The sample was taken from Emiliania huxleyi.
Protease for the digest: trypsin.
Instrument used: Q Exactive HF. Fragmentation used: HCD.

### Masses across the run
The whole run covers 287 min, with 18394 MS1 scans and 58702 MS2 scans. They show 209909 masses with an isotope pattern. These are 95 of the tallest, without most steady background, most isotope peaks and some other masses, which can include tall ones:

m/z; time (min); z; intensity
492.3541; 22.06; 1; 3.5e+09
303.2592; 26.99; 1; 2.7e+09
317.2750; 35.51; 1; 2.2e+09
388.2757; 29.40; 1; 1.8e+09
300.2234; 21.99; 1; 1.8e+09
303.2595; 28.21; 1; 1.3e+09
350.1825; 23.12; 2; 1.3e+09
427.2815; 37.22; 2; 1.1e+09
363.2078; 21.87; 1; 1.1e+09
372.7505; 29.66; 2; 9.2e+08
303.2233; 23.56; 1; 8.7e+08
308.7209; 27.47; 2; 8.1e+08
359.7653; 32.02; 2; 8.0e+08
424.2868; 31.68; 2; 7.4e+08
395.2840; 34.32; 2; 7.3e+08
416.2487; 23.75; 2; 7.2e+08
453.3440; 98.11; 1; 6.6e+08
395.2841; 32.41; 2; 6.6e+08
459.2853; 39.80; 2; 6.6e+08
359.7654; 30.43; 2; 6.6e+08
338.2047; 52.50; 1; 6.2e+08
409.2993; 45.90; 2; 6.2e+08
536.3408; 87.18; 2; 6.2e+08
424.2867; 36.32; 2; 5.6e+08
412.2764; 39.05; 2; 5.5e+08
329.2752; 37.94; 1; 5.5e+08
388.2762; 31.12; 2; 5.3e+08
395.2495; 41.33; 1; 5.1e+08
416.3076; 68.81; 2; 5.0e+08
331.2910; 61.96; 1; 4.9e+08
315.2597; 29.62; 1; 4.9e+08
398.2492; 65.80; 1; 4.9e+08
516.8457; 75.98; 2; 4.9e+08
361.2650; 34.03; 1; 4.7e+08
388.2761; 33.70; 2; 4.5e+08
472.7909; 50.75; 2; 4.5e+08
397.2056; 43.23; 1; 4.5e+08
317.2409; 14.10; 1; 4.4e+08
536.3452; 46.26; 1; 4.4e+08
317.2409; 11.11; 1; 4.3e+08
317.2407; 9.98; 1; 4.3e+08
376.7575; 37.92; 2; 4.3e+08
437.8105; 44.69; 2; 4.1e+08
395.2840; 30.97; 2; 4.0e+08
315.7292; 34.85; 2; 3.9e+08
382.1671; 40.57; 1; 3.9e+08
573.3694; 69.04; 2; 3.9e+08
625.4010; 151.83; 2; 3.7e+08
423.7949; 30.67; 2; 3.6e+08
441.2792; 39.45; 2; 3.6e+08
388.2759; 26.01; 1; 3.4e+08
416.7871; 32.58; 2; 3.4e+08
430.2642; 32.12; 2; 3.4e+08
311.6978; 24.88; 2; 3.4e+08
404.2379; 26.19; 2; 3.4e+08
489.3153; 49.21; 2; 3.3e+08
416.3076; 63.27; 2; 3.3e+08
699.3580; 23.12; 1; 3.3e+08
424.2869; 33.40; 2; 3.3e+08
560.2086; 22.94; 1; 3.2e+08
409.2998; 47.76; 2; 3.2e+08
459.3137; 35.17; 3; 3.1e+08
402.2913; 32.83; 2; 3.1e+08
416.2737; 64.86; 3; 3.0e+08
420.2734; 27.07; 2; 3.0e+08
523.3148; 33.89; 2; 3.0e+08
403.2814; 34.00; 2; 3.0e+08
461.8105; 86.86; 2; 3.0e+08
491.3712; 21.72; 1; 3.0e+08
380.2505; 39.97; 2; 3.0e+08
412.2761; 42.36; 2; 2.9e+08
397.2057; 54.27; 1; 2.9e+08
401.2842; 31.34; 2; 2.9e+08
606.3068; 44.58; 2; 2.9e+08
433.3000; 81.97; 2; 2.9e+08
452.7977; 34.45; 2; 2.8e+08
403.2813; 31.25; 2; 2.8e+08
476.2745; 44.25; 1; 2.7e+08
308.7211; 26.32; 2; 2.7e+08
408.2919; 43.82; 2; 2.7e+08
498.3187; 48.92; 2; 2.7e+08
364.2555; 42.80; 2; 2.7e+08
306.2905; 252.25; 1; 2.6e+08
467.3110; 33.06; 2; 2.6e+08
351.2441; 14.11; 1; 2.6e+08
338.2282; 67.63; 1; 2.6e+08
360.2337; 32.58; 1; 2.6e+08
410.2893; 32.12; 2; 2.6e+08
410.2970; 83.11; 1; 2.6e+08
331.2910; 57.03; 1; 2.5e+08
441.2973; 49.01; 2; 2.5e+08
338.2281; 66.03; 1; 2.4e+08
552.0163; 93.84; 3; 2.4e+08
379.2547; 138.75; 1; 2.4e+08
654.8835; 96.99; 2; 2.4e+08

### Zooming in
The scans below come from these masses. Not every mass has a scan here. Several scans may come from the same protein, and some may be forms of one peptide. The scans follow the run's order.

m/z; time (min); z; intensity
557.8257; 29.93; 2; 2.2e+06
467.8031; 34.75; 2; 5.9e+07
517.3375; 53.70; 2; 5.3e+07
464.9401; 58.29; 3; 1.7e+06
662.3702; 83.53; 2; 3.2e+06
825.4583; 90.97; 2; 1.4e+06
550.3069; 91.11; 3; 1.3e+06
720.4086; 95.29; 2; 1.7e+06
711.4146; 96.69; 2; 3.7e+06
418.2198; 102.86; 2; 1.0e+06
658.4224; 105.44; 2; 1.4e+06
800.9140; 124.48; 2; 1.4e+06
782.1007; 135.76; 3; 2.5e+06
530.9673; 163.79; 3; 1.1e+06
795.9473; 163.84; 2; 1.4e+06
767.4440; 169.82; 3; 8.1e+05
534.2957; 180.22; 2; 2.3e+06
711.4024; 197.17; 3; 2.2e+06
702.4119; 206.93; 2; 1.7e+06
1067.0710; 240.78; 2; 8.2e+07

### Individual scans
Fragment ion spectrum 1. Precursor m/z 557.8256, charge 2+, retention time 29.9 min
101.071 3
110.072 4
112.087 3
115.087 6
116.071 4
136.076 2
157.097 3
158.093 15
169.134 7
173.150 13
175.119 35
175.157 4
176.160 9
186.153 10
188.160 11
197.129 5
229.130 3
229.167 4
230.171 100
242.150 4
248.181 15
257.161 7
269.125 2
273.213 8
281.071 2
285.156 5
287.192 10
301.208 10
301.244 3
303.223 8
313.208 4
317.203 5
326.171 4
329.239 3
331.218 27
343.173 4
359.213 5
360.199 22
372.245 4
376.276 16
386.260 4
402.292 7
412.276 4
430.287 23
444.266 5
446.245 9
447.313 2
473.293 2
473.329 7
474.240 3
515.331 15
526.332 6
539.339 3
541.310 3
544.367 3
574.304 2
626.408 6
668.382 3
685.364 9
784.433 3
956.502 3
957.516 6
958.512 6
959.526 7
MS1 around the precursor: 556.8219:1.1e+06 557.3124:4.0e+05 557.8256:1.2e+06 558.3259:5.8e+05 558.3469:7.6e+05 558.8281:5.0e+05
Best match: [TMT6plex]-TVPVEGGAR [99%]
Ions assigned:
y1	175.119
y4	360.199
y7	685.364
y8	784.433
b1	331.218
b2	430.287
b4	626.408
y1-NH3	158.093
y2-NH3	229.130
y4-NH3	343.173
b2-H2O	412.276
a1	303.223
a2	402.292
internal PVE	326.171
Imm-R-NH3	112.087
cleaved tag	230.171

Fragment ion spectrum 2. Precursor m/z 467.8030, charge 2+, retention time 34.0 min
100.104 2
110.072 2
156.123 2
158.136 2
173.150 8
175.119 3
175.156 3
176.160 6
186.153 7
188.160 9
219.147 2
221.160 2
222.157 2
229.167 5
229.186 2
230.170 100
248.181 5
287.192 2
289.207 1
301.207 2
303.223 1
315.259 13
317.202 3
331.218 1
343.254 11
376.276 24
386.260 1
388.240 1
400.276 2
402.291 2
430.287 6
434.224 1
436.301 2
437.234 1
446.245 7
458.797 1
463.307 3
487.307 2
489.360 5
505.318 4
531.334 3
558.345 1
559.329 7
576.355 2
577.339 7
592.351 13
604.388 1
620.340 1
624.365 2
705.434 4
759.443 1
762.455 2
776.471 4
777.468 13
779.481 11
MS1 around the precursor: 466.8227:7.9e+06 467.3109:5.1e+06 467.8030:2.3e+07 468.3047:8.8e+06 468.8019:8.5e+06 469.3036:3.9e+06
Best match: not identified

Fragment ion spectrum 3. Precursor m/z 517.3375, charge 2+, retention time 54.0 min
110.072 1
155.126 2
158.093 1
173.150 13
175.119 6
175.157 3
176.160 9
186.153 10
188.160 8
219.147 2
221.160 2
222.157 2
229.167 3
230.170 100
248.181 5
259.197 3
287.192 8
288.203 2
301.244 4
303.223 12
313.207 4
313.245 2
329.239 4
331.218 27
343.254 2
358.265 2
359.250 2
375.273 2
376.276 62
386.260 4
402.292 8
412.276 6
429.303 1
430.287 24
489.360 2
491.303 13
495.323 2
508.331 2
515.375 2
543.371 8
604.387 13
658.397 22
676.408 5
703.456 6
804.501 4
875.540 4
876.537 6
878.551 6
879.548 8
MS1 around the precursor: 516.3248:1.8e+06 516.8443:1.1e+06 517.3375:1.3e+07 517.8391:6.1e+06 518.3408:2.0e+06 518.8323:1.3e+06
Best match: unknown

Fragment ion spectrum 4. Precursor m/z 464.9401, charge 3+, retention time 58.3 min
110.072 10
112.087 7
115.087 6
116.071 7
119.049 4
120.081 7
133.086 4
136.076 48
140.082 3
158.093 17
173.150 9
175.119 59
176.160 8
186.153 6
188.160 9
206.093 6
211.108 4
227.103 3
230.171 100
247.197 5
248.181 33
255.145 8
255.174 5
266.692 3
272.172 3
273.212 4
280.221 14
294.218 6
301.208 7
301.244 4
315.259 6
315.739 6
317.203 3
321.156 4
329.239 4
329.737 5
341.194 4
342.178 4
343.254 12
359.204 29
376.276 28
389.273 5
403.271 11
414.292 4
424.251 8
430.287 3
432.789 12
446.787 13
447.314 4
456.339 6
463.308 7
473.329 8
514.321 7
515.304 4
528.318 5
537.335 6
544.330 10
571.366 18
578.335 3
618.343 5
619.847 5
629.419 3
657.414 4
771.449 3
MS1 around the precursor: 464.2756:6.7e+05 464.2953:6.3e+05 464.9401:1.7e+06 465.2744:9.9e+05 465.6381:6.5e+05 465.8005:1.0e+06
Best match: [TMT6plex]-K[TMT6plex]AFSYYR [85%]
Ions assigned:
y1	175.119
b1²⁺	294.218
b2²⁺	329.737
b3²⁺	403.271
b4²⁺	446.787
b5²⁺	528.318
y1-NH3	158.093
y2-NH3	321.156
Imm-R-NH3	112.087
Imm-F	120.081
Imm-Y	136.076
cleaved tag	230.171

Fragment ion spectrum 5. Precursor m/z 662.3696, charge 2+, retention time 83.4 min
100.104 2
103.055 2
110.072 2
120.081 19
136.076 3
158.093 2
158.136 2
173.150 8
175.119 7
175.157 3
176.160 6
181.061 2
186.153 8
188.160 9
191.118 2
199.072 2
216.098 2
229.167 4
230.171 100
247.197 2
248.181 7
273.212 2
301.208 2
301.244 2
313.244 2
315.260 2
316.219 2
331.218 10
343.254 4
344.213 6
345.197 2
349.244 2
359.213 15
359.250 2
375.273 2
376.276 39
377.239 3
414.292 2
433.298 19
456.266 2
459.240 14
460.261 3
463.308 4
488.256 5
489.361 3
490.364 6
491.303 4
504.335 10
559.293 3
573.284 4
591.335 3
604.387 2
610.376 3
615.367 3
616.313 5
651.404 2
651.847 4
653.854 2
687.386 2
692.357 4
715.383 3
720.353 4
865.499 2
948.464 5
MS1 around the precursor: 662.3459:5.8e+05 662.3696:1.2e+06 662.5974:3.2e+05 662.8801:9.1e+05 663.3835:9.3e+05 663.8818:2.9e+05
Best match: [TMT6plex]-NDNFIDK[TMT6plex] [99%]
Ions assigned:
y1	376.276
y2	491.303
y3	604.387
y5	865.499
b1	344.213
b2	459.240
b3	573.284
b4	720.353
b6	948.464
y1-NH3	359.250
a1	316.219
a4	692.357
precursor-NH3²⁺	653.854
Imm-F	120.081
cleaved tag	230.171

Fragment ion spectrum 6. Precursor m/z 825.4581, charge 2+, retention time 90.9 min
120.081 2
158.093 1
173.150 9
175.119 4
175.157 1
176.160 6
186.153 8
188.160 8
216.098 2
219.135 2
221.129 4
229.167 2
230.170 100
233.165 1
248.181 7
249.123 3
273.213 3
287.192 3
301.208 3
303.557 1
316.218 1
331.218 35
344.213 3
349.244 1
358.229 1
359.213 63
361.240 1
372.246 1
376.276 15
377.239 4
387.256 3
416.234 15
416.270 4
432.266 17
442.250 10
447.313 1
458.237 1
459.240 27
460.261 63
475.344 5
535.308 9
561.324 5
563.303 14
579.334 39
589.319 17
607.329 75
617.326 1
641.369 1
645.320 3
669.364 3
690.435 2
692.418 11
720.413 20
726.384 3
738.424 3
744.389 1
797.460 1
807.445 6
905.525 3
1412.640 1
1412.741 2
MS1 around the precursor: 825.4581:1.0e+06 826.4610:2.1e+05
Best match: [TMT6plex]-GGDWVSQSQVK[TMT6plex] via the M+1 peak [85%]
Ions assigned:
y1	376.276
y2	475.344
y4	690.435
y6	905.525
b1	287.192
b2	344.213
b3	459.240
b4	645.320
b5	744.389
b5-H2O	726.384
a2	316.218
a4	617.326
cleaved tag	230.170

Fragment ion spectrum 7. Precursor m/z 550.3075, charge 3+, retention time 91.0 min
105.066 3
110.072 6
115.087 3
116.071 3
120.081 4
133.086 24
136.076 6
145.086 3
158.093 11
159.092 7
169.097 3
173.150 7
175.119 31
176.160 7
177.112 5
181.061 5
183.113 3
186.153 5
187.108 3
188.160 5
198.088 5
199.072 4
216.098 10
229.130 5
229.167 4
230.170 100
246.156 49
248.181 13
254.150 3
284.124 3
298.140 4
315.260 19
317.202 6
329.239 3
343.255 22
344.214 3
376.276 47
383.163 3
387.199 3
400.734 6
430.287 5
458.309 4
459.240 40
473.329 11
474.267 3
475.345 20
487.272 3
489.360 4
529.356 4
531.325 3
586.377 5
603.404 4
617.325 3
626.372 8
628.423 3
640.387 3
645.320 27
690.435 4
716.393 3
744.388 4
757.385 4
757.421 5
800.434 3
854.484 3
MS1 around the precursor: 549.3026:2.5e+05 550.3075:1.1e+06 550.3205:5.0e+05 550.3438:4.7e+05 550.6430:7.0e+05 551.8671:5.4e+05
Best match: [TMT6plex]-GGDWVSQSQVK[TMT6plex] [98%]
Ions assigned:
y1	376.276
y2	475.345
y3	603.404
y4	690.435
b2	344.214
b3	459.240
b4	645.320
b5	744.388
y3-NH3	586.377
a4	617.325
a5	716.393
Imm-W	159.092
cleaved tag	230.170

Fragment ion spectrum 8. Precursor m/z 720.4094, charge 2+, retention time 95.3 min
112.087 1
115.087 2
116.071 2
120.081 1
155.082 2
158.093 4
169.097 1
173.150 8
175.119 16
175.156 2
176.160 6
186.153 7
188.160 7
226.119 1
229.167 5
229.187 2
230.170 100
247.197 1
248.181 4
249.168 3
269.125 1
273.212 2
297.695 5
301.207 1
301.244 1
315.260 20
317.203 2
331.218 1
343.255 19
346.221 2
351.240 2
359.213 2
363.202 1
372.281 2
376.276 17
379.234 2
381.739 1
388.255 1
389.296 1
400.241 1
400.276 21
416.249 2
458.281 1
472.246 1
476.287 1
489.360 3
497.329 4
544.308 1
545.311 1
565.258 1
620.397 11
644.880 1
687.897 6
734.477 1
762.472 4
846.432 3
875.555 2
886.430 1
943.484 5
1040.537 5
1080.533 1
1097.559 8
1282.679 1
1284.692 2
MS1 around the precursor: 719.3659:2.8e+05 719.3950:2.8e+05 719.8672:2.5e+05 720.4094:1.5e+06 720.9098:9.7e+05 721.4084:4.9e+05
Best match: [TMT6plex]-LGPPPALSSSER [99%]
Ions assigned:
y1	175.119
y5	565.258
y8	846.432
y9	943.484
y9²⁺	472.246
y10	1040.537
y11	1097.559
b1	343.255
b2	400.276
b3	497.329
b6	762.472
b7	875.555
y1-NH3	158.093
y11-NH3	1080.533
a1	315.260
a2	372.281
a6	734.477
internal PPPA	363.202
internal PPAL	379.234
internal PPPAL	476.287
Imm-R-NH3	112.087
cleaved tag	230.170

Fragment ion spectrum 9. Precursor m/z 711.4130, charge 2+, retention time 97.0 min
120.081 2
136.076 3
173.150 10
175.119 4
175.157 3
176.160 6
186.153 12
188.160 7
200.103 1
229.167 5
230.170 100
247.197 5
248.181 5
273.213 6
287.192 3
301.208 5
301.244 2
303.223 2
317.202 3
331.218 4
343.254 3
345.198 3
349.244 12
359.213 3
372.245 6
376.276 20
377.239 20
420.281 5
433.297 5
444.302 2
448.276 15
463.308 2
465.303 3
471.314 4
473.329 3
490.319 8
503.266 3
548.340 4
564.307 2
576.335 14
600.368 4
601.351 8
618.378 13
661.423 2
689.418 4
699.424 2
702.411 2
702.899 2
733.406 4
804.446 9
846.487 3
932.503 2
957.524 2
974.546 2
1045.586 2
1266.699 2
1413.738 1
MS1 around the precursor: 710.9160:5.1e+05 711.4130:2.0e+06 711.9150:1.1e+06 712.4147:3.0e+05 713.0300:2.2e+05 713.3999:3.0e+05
Best match: [TMT6plex]-FAQLDQGGK[TMT6plex] [99%]
Ions assigned:
y1	376.276
y2	433.297
y3	490.319
y4	618.378
y5	733.406
y6	846.487
y7	974.546
y8	1045.586
b1	377.239
b2	448.276
b3	576.335
b4	689.418
b5	804.446
b6	932.503
y4-H2O	600.368
y4-NH3	601.351
y7-NH3	957.524
a1	349.244
a2	420.281
a3	548.340
a4	661.423
precursor-H2O²⁺	702.411
precursor-NH3²⁺	702.899
internal AQ	200.103
Imm-F	120.081
cleaved tag	230.170

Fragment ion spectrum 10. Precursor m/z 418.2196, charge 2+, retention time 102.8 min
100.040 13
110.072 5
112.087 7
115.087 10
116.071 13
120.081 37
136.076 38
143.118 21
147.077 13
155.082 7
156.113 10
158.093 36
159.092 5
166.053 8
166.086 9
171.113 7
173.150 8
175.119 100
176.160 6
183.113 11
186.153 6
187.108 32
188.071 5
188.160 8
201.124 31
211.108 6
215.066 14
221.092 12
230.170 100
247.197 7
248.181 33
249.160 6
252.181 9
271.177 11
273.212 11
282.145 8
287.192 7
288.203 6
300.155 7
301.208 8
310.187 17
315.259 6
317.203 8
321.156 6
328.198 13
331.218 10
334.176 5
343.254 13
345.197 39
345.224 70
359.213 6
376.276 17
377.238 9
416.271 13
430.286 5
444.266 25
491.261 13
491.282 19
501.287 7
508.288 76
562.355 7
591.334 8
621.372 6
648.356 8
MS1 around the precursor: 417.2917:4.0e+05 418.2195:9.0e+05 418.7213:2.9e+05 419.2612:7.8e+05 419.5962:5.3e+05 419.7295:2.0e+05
Best match: [Acetyl]-GDLYGLR [99%]
Ions assigned:
y1	175.119
y2	288.203
y3	345.224
y4	508.288
y5	621.372
b1	100.040
b2	215.066
y1-NH3	158.093
y2-NH3	271.177
y3-NH3	328.198
y4-NH3	491.261
a3	300.155
internal LYG	334.176
Imm-R-NH3	112.087
Imm-Y	136.076

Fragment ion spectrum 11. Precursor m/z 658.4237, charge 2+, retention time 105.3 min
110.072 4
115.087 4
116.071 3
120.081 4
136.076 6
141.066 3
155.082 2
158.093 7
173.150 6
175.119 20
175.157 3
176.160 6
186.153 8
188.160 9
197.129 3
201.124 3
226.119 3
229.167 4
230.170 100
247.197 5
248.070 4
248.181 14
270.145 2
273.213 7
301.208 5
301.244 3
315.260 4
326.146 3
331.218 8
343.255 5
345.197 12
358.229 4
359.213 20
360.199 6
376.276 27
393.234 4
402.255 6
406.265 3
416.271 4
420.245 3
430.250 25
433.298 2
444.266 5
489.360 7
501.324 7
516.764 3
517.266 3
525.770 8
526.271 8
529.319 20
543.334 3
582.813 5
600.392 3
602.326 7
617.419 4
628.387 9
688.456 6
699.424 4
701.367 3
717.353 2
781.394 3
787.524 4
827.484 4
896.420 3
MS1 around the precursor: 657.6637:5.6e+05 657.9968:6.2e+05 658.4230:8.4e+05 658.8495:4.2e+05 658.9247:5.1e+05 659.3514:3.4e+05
Best match: [TMT6plex]-EAVVAQLK[TMT6plex] [99%]
Ions assigned:
y1	376.276
y2	489.360
y3	617.419
y4	688.456
y5	787.524
b1	359.213
b2	430.250
b3	529.319
b4	628.387
b5	699.424
b6	827.484
y3-NH3	600.392
a1	331.218
a2	402.255
a3	501.324
cleaved tag	230.170

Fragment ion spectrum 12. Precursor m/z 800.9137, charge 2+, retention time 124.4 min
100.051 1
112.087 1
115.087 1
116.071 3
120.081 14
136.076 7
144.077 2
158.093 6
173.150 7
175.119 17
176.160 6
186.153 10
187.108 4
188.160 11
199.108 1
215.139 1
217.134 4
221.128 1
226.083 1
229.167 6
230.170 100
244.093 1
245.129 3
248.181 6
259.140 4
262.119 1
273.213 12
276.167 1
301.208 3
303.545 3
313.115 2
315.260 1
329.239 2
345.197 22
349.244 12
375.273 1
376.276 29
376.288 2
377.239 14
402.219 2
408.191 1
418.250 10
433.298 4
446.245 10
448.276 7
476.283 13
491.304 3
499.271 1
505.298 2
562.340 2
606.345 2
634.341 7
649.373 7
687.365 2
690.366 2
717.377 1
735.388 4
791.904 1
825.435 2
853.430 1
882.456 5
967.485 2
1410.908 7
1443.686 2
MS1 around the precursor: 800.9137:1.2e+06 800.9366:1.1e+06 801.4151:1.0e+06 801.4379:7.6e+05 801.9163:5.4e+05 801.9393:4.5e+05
Best match: [TMT6plex]-FAGETFNESITR [99%]
Ions assigned:
y1	175.119
y2	276.167
y4	476.283
y8	967.485
b1	377.239
b2	448.276
b3	505.298
b4	634.341
b5	735.388
b6	882.456
y1-NH3	158.093
y2-NH3	259.140
b5-H2O	717.377
a1	349.244
a4	606.345
precursor-H2O²⁺	791.904
Imm-R-NH3	112.087
Imm-F	120.081
cleaved tag	230.170
Likely interfering peptide: [TMT6plex]-DTPFYVSADK[TMT6plex] [z=2] - y1 376.276, b2 446.245, y2 491.304, y3 562.340, y4 649.373, b4 690.366, b5 853.430

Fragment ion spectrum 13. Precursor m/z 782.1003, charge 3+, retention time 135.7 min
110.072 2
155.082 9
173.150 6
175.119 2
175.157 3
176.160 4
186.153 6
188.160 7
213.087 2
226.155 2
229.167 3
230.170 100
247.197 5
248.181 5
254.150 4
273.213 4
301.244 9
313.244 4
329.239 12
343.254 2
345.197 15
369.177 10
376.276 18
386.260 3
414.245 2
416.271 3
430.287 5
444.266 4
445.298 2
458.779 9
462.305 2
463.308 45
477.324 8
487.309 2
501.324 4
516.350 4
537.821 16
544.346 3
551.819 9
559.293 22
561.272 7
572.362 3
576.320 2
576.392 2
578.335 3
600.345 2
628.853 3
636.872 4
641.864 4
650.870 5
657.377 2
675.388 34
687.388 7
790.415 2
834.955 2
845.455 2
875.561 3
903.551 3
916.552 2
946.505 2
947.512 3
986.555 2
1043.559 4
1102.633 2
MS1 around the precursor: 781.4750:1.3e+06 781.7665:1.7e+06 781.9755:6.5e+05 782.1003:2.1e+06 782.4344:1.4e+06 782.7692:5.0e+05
Best match: [TMT6plex]-DVDK[TMT6plex]WPTPGVDPDSK[TMT6plex] via the M+1 peak [99%]
Ions assigned:
y1	376.276
y2	463.308
y3	578.335
y4	675.388
y5	790.415
y7	946.505
y8	1043.559
b1	345.197
b2	444.266
b3	559.293
b4	916.552
b4²⁺	458.779
b5	1102.633
b5²⁺	551.819
b6²⁺	600.345
b7²⁺	650.870
b11²⁺	834.955
y2-H2O	445.298
y4-H2O	657.377
b7-H2O²⁺	641.864
a2	416.271
internal PGV	254.150
internal PGVD	369.177
internal VDK[TMT6plex]	572.362
cleaved tag	230.170
y7 13C	947.512

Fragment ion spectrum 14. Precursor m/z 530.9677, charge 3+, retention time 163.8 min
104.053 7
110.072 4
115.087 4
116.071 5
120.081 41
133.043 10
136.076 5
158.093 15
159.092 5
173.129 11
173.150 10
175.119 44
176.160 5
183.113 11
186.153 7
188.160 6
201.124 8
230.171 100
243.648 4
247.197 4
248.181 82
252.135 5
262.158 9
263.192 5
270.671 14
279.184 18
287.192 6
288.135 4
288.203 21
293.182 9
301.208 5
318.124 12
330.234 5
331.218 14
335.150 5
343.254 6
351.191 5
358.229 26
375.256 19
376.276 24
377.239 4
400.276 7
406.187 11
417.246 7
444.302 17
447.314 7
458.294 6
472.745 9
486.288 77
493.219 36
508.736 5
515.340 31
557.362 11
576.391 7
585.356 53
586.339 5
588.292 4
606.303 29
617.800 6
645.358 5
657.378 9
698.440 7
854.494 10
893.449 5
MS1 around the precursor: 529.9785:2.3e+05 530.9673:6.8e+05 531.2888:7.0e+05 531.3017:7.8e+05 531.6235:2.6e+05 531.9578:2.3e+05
Best match: [TMT6plex]-QQVLSSILSAC[Carbamidomethyl]R [99%]
Ions assigned:
y1	175.119
y2	335.150
y3	406.187
y4	493.219
y5	606.303
y8	893.449
b1	358.229
b2	486.288
b3	585.356
b4	698.440
y1-NH3	158.093
y2-NH3	318.124
y5-H2O	588.292
y6-H2O²⁺	351.191
b6-H2O	854.494
a1	330.234
a2	458.294
a3	557.362
Imm-C(cam)	133.043
cleaved tag	230.171

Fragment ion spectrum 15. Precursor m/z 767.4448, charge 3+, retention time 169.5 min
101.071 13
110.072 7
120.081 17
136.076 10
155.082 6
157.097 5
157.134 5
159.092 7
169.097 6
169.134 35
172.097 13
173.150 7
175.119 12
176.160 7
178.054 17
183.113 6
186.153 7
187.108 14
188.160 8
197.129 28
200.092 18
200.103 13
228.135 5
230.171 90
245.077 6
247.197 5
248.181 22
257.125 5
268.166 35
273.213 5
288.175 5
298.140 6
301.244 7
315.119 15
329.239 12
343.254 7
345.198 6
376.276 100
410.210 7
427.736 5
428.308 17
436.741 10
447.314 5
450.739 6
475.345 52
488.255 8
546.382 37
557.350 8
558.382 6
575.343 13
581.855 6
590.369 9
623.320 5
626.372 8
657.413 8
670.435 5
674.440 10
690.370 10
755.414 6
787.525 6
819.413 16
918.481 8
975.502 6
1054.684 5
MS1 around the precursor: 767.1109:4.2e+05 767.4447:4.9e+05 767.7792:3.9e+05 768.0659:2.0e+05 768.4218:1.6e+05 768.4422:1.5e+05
Best match: [TMT6plex]-VVM[Oxidation]DEVGAQAPVALQAVK[TMT6plex] via the M+1 peak [99%]
Ions assigned:
y1	376.276
y2	475.345
y3	546.382
y4	674.440
y5	787.525
y8	1054.684
b1	329.239
b2	428.308
b3	575.343
b4	690.370
b5	819.413
b6	918.481
b7	975.502
y4-NH3	657.413
b4-CH4SO	626.372
b5-CH4SO	755.414
a1	301.244
internal VGA	228.135
internal GAQ	257.125
internal APV	268.166
Imm-Q	101.071
cleaved tag	230.171

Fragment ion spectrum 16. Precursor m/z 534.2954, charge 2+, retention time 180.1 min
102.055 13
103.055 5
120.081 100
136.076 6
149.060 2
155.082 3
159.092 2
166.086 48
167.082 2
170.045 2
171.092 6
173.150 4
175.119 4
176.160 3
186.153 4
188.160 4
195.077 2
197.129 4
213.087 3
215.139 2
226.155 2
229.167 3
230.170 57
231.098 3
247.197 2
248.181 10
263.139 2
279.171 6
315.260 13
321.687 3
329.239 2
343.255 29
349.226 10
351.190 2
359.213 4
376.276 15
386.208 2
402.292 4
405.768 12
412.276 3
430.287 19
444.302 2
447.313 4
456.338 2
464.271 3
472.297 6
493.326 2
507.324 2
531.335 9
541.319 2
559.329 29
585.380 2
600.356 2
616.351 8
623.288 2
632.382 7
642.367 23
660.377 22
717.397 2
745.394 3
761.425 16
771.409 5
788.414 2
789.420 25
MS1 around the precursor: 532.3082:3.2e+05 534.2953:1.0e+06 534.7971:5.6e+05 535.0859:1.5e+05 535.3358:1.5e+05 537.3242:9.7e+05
Best match: [TMT6plex]-LSETEIF [85%]
Ions assigned:
y1	166.086
y2	279.171
b1	343.255
b2	430.287
b3	559.329
b4	660.377
b5	789.420
b2-H2O	412.276
b3-H2O	541.319
b4-H2O	642.367
b5-H2O	771.409
a1	315.260
a2	402.292
a3	531.335
a4	632.382
a5	761.425
internal ET-H2O	213.087
internal ET	231.098
Imm-E	102.055
Imm-F	120.081
cleaved tag	230.170

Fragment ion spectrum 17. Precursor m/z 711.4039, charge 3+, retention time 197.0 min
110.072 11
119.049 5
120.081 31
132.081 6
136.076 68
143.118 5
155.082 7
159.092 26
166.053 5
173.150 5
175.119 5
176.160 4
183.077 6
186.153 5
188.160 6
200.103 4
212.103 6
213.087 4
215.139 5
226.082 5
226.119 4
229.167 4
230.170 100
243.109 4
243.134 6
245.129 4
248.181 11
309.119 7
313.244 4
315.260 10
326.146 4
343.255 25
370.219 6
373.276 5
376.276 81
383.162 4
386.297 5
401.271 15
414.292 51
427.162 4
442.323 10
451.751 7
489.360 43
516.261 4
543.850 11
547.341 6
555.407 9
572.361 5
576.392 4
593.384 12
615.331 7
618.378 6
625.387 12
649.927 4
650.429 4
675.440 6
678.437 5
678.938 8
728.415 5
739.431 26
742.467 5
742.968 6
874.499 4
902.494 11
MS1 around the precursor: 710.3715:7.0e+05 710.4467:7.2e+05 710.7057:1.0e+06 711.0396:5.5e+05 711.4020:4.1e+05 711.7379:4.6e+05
Best match: [TMT6plex]-LAPNNYIEAQNWLK[TMT6plex] [99%]
Ions assigned:
y1	376.276
y2	489.360
y3	675.440
b1	343.255
b2	414.292
b4	625.387
b5	739.431
b6	902.494
a1	315.260
a2	386.297
a6	874.499
internal AQ	200.103
internal PN	212.103
internal IE-CO	215.139
internal QN	243.109
internal IE	243.134
internal PNN	326.146
Imm-Y	136.076
Imm-W	159.092
cleaved tag	230.170

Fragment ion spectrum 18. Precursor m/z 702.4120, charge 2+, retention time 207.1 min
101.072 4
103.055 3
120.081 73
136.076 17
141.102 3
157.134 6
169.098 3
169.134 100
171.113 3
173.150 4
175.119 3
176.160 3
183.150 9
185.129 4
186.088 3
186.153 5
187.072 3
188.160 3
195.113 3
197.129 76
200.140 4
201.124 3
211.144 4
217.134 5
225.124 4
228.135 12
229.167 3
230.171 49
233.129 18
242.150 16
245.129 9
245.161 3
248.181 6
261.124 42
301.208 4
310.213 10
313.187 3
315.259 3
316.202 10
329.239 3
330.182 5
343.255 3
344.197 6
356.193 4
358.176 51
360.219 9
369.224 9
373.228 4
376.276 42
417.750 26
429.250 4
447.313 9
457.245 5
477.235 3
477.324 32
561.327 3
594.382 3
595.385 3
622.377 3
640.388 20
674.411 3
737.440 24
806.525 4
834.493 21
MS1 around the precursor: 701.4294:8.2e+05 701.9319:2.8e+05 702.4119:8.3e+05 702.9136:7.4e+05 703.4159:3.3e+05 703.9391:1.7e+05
Best match: [Acetyl]-AFPVLPPYTK[TMT6plex] [99%]
Ions assigned:
y1	376.276
y2	477.324
y3	640.388
y4	737.440
y5	834.493
y5²⁺	417.750
b2	261.124
b3	358.176
b4	457.245
y3-H2O	622.377
a2	233.129
a3	330.182
a4	429.250
internal PV-CO	169.134
internal LP-CO	183.150
internal PP	195.113
internal PV	197.129
internal LP	211.144
internal FP-CO	217.134
internal FP	245.129
internal PVL	310.213
internal FPV	344.197
Imm-F	120.081
Imm-Y	136.076
cleaved tag	230.171

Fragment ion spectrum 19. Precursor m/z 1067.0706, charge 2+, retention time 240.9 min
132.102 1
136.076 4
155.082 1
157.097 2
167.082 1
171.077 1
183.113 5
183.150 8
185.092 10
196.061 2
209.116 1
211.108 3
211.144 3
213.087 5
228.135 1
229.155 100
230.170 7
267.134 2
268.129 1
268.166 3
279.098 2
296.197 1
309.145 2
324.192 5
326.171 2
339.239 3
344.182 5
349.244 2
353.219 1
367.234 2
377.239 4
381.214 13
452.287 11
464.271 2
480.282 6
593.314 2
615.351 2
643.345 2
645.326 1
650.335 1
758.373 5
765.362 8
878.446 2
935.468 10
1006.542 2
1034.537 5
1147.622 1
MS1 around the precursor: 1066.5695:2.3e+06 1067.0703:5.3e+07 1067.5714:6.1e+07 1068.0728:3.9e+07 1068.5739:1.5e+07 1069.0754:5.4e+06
Best match: none found

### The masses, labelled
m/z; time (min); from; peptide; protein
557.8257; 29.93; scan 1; [TMT6plex]-TVPVEGGAR; Coenzyme Q-binding protein COQ10 START domain-containing protein (A0A7S3RU28)
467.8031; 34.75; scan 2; not assigned; -
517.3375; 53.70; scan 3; not assigned; -
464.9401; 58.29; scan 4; [TMT6plex]-K[TMT6plex]AFSYYR; ycf3
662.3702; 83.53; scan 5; [TMT6plex]-NDNFIDK[TMT6plex]; ycf3
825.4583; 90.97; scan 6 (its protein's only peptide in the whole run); [TMT6plex]-GGDWVSQSQVK[TMT6plex] via the M+1 peak; Uncharacterized protein (R1DIT1) (rests on one peptide)
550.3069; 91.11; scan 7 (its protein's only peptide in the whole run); [TMT6plex]-GGDWVSQSQVK[TMT6plex]; Uncharacterized protein (R1DIT1) (rests on one peptide)
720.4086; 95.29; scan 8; [TMT6plex]-LGPPPALSSSER; Coenzyme Q-binding protein COQ10 START domain-containing protein (A0A7S3RU28)
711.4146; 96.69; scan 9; [TMT6plex]-FAQLDQGGK[TMT6plex]; Glutamine synthetase (R1DX99)
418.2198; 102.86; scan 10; [Acetyl]-GDLYGLR; COPE1-1
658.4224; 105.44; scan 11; [TMT6plex]-EAVVAQLK[TMT6plex]; COPE1-1
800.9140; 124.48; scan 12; [TMT6plex]-FAGETFNESITR; Methyltransferase (A0A7S3WZL2)
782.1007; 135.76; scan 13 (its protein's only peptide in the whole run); [TMT6plex]-DVDK[TMT6plex]WPTPGVDPDSK[TMT6plex] via the M+1 peak; FAD dependent oxidoreductase domain-containing protein (R1EPU5) (rests on one peptide)
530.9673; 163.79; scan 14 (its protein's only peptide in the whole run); [TMT6plex]-QQVLSSILSAC[Carbamidomethyl]R; FAD dependent oxidoreductase domain-containing protein (R1EPU5) (rests on one peptide)
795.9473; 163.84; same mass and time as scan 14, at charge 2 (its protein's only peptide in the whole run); [TMT6plex]-QQVLSSILSAC[Carbamidomethyl]R; FAD dependent oxidoreductase domain-containing protein (R1EPU5) (rests on one peptide)
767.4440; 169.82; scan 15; [TMT6plex]-VVM[Oxidation]DEVGAQAPVALQAVK[TMT6plex] via the M+1 peak; COPE1-1
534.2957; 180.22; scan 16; [TMT6plex]-LSETEIF; ycf3
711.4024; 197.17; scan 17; [TMT6plex]-LAPNNYIEAQNWLK[TMT6plex]; ycf3
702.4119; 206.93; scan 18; [Acetyl]-AFPVLPPYTK[TMT6plex]; Glutamine synthetase (R1DX99)
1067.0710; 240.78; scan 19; not assigned; -

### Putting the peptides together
- Scans 1 and 8: 2 peptides of Coenzyme Q-binding protein COQ10 START domain-containing protein (EHUX00137_LOCUS7993, A0A7S3RU28). These scans cover residues 36-47 and 59-67 of its 272 residues.
- Scans 4, 5, 16 and 17: 4 peptides of Photosystem I assembly protein Ycf3 (ycf3, Q4G394). These scans cover residues 5-11, 32-38, 147-160 and 165-171 of its 171 residues.
- Scans 9 and 18: 2 peptides of Glutamine synthetase (EMIHUDRAFT_124007, R1DX99). These scans cover residues 2-11 and 20-28 of its 138 residues.
- Scans 10, 11 and 15: 3 peptides of Coatomer subunit epsilon (COPE1-1, R1DQI8). These scans cover residues 2-8, 48-65 and 77-84 of its 287 residues.
- Scans 13 and 14: 2 peptides of FAD dependent oxidoreductase domain-containing protein (EMIHUDRAFT_238059, R1EPU5). These scans cover residues 397-423 of its 651 residues.